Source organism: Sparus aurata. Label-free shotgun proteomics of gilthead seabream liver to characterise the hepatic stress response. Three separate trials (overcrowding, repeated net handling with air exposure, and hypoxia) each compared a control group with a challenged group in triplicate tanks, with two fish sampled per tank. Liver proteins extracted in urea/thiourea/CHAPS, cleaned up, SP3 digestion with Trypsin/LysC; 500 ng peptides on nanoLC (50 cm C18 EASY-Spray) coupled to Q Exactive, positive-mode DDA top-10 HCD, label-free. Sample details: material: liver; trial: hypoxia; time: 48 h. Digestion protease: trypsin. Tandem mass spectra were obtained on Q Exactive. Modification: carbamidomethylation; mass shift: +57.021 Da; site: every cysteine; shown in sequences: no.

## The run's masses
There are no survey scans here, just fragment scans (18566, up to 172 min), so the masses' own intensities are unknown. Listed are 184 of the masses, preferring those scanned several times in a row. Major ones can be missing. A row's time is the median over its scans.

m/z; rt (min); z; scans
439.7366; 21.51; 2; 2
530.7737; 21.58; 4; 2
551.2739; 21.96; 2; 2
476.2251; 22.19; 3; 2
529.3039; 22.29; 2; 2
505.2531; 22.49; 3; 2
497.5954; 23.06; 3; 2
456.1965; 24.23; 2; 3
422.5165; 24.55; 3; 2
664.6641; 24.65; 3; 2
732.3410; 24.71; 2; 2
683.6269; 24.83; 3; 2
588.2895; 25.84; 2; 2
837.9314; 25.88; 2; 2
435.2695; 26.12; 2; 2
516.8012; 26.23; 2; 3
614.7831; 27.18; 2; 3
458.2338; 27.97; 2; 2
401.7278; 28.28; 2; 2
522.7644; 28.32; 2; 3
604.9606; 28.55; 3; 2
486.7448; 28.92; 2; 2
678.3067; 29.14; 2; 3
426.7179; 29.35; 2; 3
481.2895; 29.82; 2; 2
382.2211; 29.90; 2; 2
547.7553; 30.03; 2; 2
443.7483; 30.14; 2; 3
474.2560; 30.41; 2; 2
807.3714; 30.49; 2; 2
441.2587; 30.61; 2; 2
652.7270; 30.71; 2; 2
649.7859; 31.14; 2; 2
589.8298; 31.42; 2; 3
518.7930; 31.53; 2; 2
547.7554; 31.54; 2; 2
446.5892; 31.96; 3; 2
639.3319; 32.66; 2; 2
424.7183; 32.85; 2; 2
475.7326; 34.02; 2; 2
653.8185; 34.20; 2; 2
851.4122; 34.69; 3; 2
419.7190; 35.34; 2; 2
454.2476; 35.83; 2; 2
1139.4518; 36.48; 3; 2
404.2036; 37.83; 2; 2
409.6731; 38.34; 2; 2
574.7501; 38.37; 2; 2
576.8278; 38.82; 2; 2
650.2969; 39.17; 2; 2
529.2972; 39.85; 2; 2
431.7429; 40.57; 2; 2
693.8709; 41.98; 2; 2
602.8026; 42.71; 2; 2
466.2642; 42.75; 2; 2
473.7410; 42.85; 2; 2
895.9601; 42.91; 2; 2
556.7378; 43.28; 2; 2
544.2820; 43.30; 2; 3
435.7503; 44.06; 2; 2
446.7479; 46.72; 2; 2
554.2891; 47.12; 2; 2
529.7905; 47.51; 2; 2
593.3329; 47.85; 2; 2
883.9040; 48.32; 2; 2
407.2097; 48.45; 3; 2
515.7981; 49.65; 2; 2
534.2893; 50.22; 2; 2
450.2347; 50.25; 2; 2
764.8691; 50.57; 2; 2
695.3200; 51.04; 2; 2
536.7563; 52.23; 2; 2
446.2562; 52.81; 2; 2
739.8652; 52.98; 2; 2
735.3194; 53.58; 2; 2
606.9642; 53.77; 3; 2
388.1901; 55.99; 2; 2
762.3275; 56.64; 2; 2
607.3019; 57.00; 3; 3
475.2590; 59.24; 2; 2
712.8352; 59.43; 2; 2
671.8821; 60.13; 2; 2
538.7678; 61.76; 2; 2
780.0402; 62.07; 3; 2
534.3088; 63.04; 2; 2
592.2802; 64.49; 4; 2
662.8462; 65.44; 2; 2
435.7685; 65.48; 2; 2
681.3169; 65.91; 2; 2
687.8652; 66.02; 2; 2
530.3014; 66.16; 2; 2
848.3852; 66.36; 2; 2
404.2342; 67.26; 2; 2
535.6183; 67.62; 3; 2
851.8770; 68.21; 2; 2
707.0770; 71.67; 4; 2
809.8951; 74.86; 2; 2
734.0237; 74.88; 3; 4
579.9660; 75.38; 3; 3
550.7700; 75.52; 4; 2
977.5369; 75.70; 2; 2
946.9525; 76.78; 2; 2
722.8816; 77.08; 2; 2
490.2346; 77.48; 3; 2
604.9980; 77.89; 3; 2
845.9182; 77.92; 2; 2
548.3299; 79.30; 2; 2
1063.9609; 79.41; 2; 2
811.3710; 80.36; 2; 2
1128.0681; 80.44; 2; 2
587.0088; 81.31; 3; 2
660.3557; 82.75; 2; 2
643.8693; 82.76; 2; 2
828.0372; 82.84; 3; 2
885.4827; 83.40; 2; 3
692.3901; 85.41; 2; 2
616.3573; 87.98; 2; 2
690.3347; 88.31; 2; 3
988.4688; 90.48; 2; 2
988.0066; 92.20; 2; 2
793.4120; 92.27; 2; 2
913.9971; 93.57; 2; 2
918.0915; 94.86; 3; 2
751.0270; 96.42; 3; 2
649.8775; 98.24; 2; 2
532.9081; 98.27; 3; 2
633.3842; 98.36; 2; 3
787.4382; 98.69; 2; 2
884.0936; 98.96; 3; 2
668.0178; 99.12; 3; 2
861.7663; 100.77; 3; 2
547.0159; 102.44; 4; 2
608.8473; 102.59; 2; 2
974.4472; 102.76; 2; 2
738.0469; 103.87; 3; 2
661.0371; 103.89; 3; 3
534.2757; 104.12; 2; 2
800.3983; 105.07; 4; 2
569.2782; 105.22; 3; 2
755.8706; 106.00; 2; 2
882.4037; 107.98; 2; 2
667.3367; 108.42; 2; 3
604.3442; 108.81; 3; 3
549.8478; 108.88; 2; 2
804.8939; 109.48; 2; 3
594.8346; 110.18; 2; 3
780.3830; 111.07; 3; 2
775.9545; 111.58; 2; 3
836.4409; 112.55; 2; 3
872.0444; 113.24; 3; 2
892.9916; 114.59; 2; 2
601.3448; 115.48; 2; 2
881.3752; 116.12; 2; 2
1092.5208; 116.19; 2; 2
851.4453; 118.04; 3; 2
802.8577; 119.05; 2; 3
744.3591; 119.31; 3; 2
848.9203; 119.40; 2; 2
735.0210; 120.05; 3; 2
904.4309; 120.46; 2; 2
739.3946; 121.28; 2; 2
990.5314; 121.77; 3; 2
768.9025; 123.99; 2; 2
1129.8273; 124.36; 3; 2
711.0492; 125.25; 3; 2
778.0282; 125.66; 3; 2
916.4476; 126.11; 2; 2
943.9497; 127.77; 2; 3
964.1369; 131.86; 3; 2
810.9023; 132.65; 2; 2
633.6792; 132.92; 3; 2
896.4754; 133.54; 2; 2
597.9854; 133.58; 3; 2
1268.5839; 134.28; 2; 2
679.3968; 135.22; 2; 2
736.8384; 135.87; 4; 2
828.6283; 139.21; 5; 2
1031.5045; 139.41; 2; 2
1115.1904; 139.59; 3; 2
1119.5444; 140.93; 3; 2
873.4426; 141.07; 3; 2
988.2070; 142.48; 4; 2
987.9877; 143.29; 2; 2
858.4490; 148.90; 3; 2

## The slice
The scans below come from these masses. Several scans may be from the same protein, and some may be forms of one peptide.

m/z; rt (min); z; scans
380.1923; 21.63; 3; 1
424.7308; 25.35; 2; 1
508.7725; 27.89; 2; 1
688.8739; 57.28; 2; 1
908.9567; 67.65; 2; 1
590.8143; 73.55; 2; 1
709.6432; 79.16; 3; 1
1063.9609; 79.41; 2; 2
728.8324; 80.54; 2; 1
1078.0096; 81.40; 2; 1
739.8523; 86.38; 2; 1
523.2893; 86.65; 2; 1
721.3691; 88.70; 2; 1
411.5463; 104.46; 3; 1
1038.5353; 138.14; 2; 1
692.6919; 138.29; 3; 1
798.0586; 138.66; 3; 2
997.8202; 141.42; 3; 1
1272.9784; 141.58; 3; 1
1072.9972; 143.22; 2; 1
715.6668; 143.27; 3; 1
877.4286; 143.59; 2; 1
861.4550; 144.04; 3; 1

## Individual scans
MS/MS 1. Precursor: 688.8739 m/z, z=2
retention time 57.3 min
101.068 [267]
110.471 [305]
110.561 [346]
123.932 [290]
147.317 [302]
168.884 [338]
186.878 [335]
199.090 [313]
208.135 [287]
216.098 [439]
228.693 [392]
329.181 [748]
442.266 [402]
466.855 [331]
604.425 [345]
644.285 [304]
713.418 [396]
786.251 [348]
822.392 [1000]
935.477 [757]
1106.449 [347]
Hits:
1. NTLLIGTTGTETR [probable, 90%]
Protein: DNA-damage inducible protein 2 (DDI2, A0A671WG76)
Marked peaks:
b2 216.098
b3 329.181
b4 442.266
b7 713.418
y8 822.392
y9 935.477

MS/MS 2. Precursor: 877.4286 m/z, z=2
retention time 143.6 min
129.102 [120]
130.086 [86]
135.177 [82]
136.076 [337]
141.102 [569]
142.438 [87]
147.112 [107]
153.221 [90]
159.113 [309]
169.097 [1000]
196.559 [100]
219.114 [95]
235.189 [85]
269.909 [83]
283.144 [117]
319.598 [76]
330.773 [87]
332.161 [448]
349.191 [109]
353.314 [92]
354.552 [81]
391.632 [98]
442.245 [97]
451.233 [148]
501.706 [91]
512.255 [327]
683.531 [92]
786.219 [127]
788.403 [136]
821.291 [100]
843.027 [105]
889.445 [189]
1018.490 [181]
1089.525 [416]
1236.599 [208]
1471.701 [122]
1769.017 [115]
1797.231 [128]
Hits:
1. SVPAYFAETLYYAMK [secure, 99%]
Protein: Annexin (ANXA5, A0A671YXJ0)
Marked peaks:
y1-H2O 129.102
y1-NH3 130.086
imm. Y 136.076
y1 147.112
a2 159.113
b2-H2O 169.097
internal-FA 219.114
y3-NH3 332.161
y3 349.191
y4 512.255
y6 788.403
y7 889.445
y8 1018.490
y9 1089.525
y10 1236.599

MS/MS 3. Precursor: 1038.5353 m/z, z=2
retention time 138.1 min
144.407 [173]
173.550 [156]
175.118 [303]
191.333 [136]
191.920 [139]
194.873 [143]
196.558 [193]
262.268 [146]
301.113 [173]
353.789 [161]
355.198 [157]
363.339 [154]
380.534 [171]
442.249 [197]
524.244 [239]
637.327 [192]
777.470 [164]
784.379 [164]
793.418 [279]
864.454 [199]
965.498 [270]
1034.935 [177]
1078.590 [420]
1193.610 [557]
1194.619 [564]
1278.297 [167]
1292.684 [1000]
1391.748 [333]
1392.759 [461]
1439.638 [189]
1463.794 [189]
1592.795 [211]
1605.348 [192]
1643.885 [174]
Hits:
1. LAQGDEAVVDITAGVLYADR [secure, 99%]
Protein: Peroxisomal sarcosine oxidase (PIPOX, A0A671X410)
Marked peaks:
y1 175.118
internal-QGD 301.113
y4 524.244
y5 637.327
b8 784.379
y7 793.418
y8 864.454
y9 965.498
y10 1078.590
y11 1193.610
y11 13C 1194.619
y12 1292.684
y13 1391.748
y13 13C 1392.759

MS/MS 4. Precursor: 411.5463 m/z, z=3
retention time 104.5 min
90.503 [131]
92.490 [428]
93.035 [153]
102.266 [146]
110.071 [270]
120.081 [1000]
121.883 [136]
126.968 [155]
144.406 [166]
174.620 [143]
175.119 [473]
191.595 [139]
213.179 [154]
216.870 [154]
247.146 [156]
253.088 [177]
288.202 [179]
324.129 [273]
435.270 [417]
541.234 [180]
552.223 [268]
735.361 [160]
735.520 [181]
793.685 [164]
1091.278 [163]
Hits:
1. DAHPMFVFLR [secure, 99%]
Protein: Glutathione peroxidase 1-like (GPX1, A0ACD6B6X8)
Marked peaks:
imm. H 110.071
imm. F 120.081
y1 175.119
y2 288.202
b3 324.129
y3 435.270
b5 552.223

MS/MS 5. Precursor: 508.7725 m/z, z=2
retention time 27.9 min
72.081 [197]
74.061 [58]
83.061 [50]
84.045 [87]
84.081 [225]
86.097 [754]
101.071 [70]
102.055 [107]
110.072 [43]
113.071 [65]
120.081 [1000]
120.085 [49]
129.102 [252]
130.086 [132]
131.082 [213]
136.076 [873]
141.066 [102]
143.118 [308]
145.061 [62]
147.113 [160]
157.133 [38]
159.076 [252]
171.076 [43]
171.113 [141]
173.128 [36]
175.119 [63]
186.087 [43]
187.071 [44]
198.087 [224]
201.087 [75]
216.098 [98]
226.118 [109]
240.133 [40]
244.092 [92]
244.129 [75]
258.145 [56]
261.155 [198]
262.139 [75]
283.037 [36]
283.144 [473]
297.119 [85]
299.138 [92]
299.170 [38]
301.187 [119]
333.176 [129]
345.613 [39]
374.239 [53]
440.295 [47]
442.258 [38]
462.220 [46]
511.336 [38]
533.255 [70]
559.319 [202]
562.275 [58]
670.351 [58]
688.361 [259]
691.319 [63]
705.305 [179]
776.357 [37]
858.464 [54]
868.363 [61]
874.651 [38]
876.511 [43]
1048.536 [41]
Hits:
1. ASGLEGQLNK [secure, 99%]
Protein: Lamin B2 (LMNB2, A0A671Y0Q6)
Marked peaks:
imm. E-H2O 84.045
imm. K-NH3 84.081
imm. L/I 86.097
imm. Q 101.071
imm. E 102.055
y1-H2O 129.102
y1-NH3 130.086
a2 131.082
b2-H2O 141.066
y1 147.113
b2 159.076
b3-H2O 198.087
b3 216.098
internal-SGL-H2O 240.133
y2-NH3 244.129
internal-SGL 258.145
y2 261.155
internal-GQL 299.170
y3 374.239
y5 559.319
y6-H2O 670.351
y6 688.361
y8 858.464

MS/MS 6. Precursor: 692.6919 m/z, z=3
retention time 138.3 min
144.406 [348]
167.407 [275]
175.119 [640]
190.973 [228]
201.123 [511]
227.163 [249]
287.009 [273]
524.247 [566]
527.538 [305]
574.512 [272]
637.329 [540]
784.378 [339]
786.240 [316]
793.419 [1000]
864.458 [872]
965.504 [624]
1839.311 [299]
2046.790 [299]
The same neutral mass as scan 3, at another charge and at about the same time. Recurring here: scan 3's b8, y1, y4, y5, y7, y8 and y9.
Hits:
1. LAQGDEAVVDITAGVLYADR [probable, 90%]
Protein: Peroxisomal sarcosine oxidase (PIPOX, A0A671X410)
Marked peaks:
y1 175.119
y4 524.247
y5 637.329
b8 784.378
y7 793.419
y8 864.458
y9 965.504

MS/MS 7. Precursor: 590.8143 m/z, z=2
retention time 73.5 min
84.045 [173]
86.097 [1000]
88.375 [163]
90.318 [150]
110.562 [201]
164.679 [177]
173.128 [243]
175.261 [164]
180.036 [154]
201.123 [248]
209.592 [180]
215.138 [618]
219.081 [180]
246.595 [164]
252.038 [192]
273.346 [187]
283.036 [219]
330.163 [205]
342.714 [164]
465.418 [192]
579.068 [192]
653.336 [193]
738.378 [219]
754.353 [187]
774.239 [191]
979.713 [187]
Hits:
1. LSELESSFLR [uncertain, 55%]
Protein: Tudor domain-containing protein 5 (tdrd5, A0A671UI48), if the peptide is right
Marked peaks:
imm. E-H2O 84.045
imm. L/I 86.097
a2 173.128
b2 201.123
b3 330.163
y6 738.378

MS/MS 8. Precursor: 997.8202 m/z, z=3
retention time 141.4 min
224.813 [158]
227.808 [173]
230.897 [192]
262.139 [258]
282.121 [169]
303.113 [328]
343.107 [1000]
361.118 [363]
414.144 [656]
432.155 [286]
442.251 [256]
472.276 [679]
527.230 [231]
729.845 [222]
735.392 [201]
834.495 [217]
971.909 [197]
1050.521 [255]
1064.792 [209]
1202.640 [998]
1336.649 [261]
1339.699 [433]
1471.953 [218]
Hits:
1. ECAALLYAGMESGWLHPVVGSQYPLDK [probable, 90%]
Protein: Crystallin, zeta (quinone reductase) (CRYZ, A0A671VR93)
Marked peaks:
y2 262.139
internal-CAA 303.113
b3-H2O 343.107
b3 361.118
b4-H2O 414.144
b4 432.155
y4 472.276
b5-H2O 527.230
y19^2 1050.521
y11 1202.640
y12 1339.699

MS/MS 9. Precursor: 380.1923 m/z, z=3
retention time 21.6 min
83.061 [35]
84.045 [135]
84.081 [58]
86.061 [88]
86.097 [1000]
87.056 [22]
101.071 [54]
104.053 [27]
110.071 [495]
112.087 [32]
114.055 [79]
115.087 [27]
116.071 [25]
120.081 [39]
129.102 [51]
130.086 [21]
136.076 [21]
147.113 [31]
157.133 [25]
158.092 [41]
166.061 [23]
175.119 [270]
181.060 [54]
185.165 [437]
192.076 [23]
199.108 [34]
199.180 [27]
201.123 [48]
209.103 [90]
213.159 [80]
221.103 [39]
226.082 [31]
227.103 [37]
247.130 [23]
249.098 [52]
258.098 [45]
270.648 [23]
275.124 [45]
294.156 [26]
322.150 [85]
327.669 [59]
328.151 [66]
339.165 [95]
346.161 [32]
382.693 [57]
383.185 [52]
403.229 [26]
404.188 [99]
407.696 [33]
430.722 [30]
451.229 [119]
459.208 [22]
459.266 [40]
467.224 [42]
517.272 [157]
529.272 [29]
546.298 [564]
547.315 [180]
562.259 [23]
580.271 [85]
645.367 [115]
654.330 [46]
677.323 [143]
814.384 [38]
Hits:
1. QDLQHLNDR [probable, 95%]
Protein: Lamin B2 (LMNB2, A0A671Y0Q6)
Marked peaks:
imm. Q-NH3 84.045
imm. L/I 86.097
imm. N 87.056
a1 101.071
imm. H 110.071
imm. R-NH3 112.087
y1-NH3 158.092
y1 175.119
b2-H2O 226.082
y5^2 327.669
b3-H2O 339.165
y6-H2O^2 382.693
y6-NH3^2 383.185
y3 404.188
b4-H2O 467.224
y4 517.272
y5 654.330

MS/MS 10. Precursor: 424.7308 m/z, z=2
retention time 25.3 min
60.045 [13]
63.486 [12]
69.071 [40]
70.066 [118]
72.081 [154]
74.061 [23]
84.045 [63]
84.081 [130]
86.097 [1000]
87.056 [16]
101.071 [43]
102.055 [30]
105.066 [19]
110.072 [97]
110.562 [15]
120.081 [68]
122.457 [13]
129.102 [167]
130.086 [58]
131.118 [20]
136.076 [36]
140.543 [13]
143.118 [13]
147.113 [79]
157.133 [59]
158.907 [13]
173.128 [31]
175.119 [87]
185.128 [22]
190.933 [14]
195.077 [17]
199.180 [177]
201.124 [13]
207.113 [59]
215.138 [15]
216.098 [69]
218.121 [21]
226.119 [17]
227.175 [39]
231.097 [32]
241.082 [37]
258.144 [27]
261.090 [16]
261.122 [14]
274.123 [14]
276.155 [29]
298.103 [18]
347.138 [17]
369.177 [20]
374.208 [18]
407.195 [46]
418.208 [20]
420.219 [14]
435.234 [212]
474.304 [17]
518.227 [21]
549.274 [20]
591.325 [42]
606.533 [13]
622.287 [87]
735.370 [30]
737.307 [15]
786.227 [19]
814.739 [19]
Hits:
1. ILSQMEK [favoured, 75%]
Protein: Aspartate aminotransferase (GOT1, A0A671WT87), if the peptide is right
Marked peaks:
imm. S 60.045
imm. E-H2O 84.045
imm. K-NH3 84.081
imm. L/I 86.097
imm. Q 101.071
imm. E 102.055
y1-H2O 129.102
y1-NH3 130.086
y1 147.113
internal-LS-CO 173.128
a2 199.180
internal-LS 201.124
internal-SQ 216.098
b2 227.175
y2-H2O 258.144
internal-ME 261.090
y2 276.155
internal-SQM 347.138
y3 407.195
y4-NH3 518.227
y5 622.287
y6 735.370

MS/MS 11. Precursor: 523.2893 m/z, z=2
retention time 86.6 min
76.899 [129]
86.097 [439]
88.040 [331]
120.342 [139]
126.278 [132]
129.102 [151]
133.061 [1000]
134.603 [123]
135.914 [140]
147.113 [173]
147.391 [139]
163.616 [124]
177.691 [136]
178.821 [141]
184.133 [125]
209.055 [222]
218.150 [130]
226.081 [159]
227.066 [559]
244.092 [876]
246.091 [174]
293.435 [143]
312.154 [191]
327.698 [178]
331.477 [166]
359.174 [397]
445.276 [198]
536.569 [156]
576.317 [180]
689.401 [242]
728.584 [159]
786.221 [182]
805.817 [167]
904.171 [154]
Hits:
1. DQLLMNLAK [secure, 99%]
Protein: Crystallin, lambda 1 (CRYL1, A0A671UE50)
Marked peaks:
imm. L/I 86.097
a1 88.040
y1-H2O 129.102
y1 147.113
y2 218.150
b2-H2O 226.081
b2-NH3 227.066
b2 244.092
internal-MN 246.091
internal-LMN 359.174
y4 445.276
y5 576.317
y6 689.401

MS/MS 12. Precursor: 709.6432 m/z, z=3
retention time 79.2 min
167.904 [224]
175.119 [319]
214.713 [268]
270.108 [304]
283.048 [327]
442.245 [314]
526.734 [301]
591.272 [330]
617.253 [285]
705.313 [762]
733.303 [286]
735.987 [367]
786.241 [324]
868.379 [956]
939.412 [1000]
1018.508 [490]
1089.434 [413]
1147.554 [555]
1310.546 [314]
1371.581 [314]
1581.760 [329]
Hits:
1. SPGDPYLEDDVAYNSEAER [probable, 90%]
Protein: Metalloendopeptidase (LOC115586111, A0A671X9Q6)
Marked peaks:
y1 175.119
internal-PGD 270.108
y5 591.272
b6 617.253
y6 705.313
internal-PYLEDD 733.303
y7 868.379
y8 939.412
b10 1089.434

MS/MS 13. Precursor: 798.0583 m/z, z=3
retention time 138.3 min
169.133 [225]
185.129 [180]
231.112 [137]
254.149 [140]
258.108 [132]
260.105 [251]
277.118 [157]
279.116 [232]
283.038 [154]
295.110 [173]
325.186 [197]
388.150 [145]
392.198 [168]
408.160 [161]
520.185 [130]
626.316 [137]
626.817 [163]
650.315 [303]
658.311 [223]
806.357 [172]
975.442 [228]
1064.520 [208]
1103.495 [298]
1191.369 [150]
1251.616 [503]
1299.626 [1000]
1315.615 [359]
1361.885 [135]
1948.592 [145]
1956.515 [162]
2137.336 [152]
Hits:
1. LAMQEFM[Oxidation]ILPVGAANFHEAMR [outside chance, 30%]
2. LAM[Oxidation]QEFMILPVGAANFHEAMR [outside chance, 25%]
Too few site-determining ions to place the modification firmly.
Protein: Beta-enolase (ENO3, A0A671TWN1), if the peptide is right
Marked peaks for the leading candidate:
b2 185.129
internal-PVG 254.149
internal-PVGA 325.186
y12^2 650.315
y8 975.442
y10 1103.495
y12 1299.626

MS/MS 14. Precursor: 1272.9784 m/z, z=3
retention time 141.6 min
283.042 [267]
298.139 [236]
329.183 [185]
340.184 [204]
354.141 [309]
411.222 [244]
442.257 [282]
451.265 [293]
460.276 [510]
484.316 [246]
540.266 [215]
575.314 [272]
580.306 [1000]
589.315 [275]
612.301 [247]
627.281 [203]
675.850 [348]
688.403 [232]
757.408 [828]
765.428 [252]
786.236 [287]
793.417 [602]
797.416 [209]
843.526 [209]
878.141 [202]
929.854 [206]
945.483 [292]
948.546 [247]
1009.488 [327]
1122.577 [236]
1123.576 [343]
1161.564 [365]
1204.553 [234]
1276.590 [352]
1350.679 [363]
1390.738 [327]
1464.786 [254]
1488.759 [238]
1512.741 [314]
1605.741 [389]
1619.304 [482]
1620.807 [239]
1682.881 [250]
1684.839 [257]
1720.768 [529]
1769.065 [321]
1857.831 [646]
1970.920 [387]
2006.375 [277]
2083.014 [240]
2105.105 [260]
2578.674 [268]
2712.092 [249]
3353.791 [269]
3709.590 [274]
Hits:
1. ILSHEGGVTDIEVLQAALLHDTVEDTDTSPAELEAK [probable, 90%]
Protein: Guanosine-3',5'-bis(diphosphate) 3'-pyrophosphohydrolase MESH1 (HDDC3, A0A671U510)
Marked peaks:
internal-PAE 298.139
y3-H2O 329.183
internal-SHE 354.141
internal-PAEL 411.222
y4-H2O 442.257
b4 451.265
y4 460.276
internal-PAELE 540.266
b5 580.306
y5 589.315
b13^2 675.850
y7 757.408
a8 765.428
b8 793.417
y9 945.483
b10 1009.488
b11 1122.577
y11 1161.564
y12 1276.590
b13 1350.679
y28^2 1512.741
y15 1605.741
y31^2 1619.304
y16 1720.768
y17 1857.831
y18 1970.920

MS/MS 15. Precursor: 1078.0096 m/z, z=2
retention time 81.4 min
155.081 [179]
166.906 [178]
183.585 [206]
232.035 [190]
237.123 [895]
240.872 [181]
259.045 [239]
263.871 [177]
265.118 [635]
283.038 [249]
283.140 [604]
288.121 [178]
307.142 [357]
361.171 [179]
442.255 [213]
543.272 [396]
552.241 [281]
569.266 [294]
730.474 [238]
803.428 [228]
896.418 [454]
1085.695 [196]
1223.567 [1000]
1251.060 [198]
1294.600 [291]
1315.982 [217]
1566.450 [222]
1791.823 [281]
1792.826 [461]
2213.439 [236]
Hits:
1. TYVPGQSQAPCYFIHVCK [probable, 90%]
Protein: Glycine N-methyltransferase (GNMT, A0A671WPK4)
Marked peaks:
internal-PG 155.081
a2 237.123
b2 265.118
internal-PGQ 283.140
y2 307.142
y4 543.272
internal-PGQSQA 569.266
y6 803.428
y15^2 896.418
y9 1223.567
y10 1294.600
y15 1791.823
y15 13C 1792.826

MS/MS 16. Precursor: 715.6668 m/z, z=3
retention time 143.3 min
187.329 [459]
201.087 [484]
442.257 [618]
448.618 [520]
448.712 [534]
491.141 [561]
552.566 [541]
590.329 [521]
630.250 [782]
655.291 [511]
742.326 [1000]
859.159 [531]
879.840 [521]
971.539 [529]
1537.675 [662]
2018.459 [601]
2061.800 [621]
Hits:
1. EAFDNAIAELDTLSEESYK [uncertain, 60%]
Protein: 14-3-3 protein epsilon (LOC115593449, A0A671W001), if the peptide is right
Marked peaks:
b2 201.087
b6-H2O 630.250
y5 655.291
y6 742.326

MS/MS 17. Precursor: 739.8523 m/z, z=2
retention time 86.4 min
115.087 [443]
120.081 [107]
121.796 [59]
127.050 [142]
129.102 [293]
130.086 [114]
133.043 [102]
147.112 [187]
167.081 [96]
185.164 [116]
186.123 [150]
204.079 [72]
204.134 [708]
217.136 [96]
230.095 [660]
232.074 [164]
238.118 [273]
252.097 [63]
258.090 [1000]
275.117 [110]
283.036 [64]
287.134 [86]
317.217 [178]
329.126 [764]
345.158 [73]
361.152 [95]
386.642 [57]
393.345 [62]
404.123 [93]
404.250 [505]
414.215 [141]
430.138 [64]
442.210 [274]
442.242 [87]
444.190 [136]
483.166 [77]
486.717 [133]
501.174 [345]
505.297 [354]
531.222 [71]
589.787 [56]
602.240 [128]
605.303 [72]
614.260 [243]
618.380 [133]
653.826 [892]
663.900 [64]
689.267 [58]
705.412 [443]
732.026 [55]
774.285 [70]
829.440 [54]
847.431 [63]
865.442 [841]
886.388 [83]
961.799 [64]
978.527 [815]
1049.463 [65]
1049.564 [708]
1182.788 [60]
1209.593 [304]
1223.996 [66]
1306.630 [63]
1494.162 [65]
Hits:
1. GDPCALCSLTSIGK [secure, 99%]
Protein: Macrophage migration inhibitory factor (MIF, A0A671UYP2)
Marked peaks:
y1-H2O 129.102
y1-NH3 130.086
imm. C(cam) 133.043
y1 147.112
y2-H2O 186.123
internal-CA-CO 204.079
y2 204.134
internal-PC-CO 230.095
internal-CA 232.074
b3-H2O 252.097
internal-PC 258.090
y3 317.217
internal-PCA 329.126
internal-CAL 345.158
internal-LCS 361.152
y4 404.250
b4 430.138
internal-PCAL 442.210
b5-H2O 483.166
b5 501.174
y5 505.297
internal-PCALC 602.240
y11^2 605.303
b6 614.260
y6 618.380
y12^2 653.826
y7 705.412
b7 774.285
y8-H2O 847.431
y8 865.442
y9 978.527
y10 1049.564
y11 1209.593

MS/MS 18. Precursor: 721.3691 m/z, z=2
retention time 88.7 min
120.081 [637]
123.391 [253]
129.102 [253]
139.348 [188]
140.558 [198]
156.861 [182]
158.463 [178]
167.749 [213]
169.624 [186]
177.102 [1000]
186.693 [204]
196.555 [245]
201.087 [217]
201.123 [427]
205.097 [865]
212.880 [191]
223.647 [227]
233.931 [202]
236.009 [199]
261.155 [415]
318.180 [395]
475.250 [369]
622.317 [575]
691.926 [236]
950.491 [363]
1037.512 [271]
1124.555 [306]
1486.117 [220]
Hits:
1. GFISSGTAVFVDNK [secure, 99%]
Protein: a variant or close relative of Thyroxine-binding globulin (LOC115581111, A0A671VW10)
Marked peaks:
imm. F 120.081
y1-H2O 129.102
a2 177.102
internal-IS 201.123
b2 205.097
y2 261.155
b3 318.180
y4 475.250
y5 622.317
y9 950.491
y11 1124.555

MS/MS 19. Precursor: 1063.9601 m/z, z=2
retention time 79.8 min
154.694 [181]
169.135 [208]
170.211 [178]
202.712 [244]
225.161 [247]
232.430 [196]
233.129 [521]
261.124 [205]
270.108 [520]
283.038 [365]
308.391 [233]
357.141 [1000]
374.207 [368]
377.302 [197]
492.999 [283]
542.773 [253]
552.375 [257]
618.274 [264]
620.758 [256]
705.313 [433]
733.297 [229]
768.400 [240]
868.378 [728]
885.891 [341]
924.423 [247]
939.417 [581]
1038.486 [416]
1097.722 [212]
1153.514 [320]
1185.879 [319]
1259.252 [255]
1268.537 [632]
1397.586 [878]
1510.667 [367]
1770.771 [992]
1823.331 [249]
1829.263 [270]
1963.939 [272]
The same neutral mass as scan 12, in a different charge state. Shared peaks include that scan's y6, y7 and y8.
Hits:
1. SPGDPYLEDDVAYNSEAER [secure, 99%]
Protein: Metalloendopeptidase (LOC115586111, A0A671X9Q6)
Marked peaks:
internal-PY-CO 233.129
internal-PY 261.124
internal-PGD 270.108
b4 357.141
internal-PYL 374.207
internal-PYLED 618.274
y6 705.313
y7 868.378
y15^2 885.891
y8 939.417
y9 1038.486
y10 1153.514
y11 1268.537
y12 1397.586
y13 1510.667
y15 1770.771

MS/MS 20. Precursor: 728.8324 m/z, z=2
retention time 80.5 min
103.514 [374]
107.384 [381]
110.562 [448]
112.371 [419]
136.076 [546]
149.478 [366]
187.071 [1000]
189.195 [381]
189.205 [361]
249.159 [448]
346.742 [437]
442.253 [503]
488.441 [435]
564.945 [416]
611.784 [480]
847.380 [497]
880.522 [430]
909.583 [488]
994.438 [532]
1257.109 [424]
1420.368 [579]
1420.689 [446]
Hits:
1. GEIYFDDLNQDK [probable, 90%]
Protein: Retinol dehydrogenase 12-like (LOC115587217, A0A671XJT4)
Marked peaks:
imm. Y 136.076
b2 187.071
y7 847.380
y8 994.438

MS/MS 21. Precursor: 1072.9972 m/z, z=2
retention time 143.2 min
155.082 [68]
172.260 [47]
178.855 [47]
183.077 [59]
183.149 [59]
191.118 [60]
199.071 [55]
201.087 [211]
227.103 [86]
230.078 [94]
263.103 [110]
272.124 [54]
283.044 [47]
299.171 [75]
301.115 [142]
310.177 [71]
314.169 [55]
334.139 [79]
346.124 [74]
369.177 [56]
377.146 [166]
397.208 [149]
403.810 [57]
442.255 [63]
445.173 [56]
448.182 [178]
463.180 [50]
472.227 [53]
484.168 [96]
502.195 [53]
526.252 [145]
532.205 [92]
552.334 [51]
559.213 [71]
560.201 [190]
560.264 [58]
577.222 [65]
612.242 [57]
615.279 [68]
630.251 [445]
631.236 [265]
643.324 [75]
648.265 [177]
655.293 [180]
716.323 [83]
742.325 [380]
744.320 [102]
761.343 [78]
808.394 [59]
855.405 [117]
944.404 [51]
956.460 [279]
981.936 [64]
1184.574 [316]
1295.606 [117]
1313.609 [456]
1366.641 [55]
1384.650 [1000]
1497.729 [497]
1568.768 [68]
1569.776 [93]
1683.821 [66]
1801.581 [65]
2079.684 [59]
Hits:
1. EAFDNAIAELDTLSEESYK [secure, 99%]
Protein: 14-3-3 protein epsilon (LOC115593449, A0A671W001)
Marked peaks:
b2-H2O 183.077
b2 201.087
internal-DN 230.078
internal-FD 263.103
internal-NAI 299.171
internal-DNA 301.115
y2 310.177
internal-IAE 314.169
internal-AFD 334.139
internal-SEE 346.124
internal-FDN 377.146
y3 397.208
b4-H2O 445.173
internal-AFDN 448.182
b4 463.180
y4 526.252
b5-H2O 559.213
b5-NH3 560.201
b5 577.222
b6-H2O 630.251
b6-NH3 631.236
b6 648.265
y5 655.293
y6 742.325
b7-NH3 744.320
b7 761.343
y7 855.405
b9-NH3 944.404
y8 956.460
y10 1184.574
y11-H2O 1295.606
y11 1313.609
y12-H2O 1366.641
y12 1384.650
y13 1497.729
y14 1568.768
y14 13C 1569.776

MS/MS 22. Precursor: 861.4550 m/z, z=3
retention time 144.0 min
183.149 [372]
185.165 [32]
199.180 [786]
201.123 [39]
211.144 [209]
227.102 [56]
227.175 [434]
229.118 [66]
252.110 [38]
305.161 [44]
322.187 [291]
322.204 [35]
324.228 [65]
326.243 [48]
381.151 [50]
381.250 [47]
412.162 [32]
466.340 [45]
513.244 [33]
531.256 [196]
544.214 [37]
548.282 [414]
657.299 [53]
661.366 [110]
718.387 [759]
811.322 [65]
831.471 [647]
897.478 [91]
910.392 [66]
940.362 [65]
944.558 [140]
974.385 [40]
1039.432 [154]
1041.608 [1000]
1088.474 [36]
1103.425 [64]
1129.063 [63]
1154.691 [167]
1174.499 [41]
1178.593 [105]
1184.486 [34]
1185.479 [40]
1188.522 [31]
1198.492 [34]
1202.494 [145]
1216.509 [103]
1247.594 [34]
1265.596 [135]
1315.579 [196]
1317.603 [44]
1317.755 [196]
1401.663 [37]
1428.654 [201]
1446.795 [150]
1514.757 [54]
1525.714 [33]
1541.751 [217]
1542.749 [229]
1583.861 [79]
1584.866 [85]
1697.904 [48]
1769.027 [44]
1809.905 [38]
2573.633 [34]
Hits:
1. LIVEDDSLNHEYLPILGLPEFR [secure, 99%]
Protein: Aspartate aminotransferase (GOT1, A0A671WT87)
Marked peaks:
internal-LP-CO 183.149
a2 199.180
internal-SL 201.123
internal-LP 211.144
internal-PE 227.102
b2 227.175
internal-VE 229.118
internal-NH 252.110
y2-NH3 305.161
y2 322.187
internal-LPI 324.228
b3 326.243
internal-NHE 381.151
internal-PILG 381.250
y4-NH3 531.256
internal-NHEY 544.214
y4 548.282
y5 661.366
y6 718.387
y7 831.471
y15-NH3^2 897.478
y8 944.558
y9 1041.608
y19^2 1129.063
y10 1154.691
y20^2 1178.593
b11-H2O 1247.594
b11 1265.596
y11 1317.755
b12 1428.654
y12 1446.795
b13 1541.751
b13 13C 1542.749
y13 1583.861
y13 13C 1584.866
y14 1697.904

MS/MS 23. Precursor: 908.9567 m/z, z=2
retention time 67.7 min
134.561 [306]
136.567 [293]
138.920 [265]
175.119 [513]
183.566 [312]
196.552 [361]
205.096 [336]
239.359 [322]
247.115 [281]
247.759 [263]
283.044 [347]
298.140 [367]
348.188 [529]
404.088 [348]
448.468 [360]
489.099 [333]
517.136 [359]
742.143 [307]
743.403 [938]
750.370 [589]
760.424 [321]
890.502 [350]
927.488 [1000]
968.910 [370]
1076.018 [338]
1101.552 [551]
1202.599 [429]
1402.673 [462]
Hits:
1. FGLPAETSSPSPGVAANSK [probable, 90%]
Protein: SAP domain containing ribonucleoprotein (sarnp, A0A671UZD7)
Marked peaks:
b2 205.096
internal-PAE 298.140
y3 348.188
y8 743.403
y16^2 750.370
y10 927.488
y12 1101.552
y13 1202.599
y15 1402.673

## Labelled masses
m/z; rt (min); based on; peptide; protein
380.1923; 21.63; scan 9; QDLQHLNDR; LMNB2
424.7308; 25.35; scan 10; ILSQMEK (uncertain); GOT1, if the peptide is right
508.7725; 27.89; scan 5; ASGLEGQLNK; LMNB2
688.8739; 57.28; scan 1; NTLLIGTTGTETR; DDI2
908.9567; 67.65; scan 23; FGLPAETSSPSPGVAANSK; sarnp
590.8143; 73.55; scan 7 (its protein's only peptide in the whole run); LSELESSFLR (uncertain); tdrd5, if the peptide is right (rests on one peptide)
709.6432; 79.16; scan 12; SPGDPYLEDDVAYNSEAER; Metalloendopeptidase (A0A671X9Q6)
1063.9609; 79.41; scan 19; SPGDPYLEDDVAYNSEAER; Metalloendopeptidase (A0A671X9Q6)
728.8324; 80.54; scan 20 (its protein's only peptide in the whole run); GEIYFDDLNQDK; Retinol dehydrogenase 12-like (A0A671XJT4) (rests on one peptide)
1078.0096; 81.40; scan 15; TYVPGQSQAPCYFIHVCK; GNMT
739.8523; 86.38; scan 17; GDPCALCSLTSIGK; MIF
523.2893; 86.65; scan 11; DQLLMNLAK; CRYL1
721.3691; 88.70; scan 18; GFISSGTAVFVDNK; a variant or close relative of Thyroxine-binding globulin (A0A671VW10)
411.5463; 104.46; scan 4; DAHPMFVFLR; GPX1
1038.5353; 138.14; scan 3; LAQGDEAVVDITAGVLYADR; PIPOX
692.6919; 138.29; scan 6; LAQGDEAVVDITAGVLYADR; PIPOX
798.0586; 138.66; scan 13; LAMQEFM[Oxidation]ILPVGAANFHEAMR (only a guess); ENO3, if the peptide is right
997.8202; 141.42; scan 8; ECAALLYAGMESGWLHPVVGSQYPLDK; CRYZ
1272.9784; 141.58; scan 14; ILSHEGGVTDIEVLQAALLHDTVEDTDTSPAELEAK; HDDC3
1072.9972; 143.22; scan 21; EAFDNAIAELDTLSEESYK; 14-3-3 protein epsilon (A0A671W001)
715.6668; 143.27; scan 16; EAFDNAIAELDTLSEESYK (uncertain); 14-3-3 protein epsilon (A0A671W001), if the peptide is right
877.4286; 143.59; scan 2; SVPAYFAETLYYAMK; ANXA5
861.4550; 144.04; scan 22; LIVEDDSLNHEYLPILGLPEFR; GOT1

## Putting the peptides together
- Scans 5 and 9: 2 peptides of Lamin B2 (LMNB2, A0A671Y0Q6). These scans cover residues 31-39 and 132-141 of its 574 residues.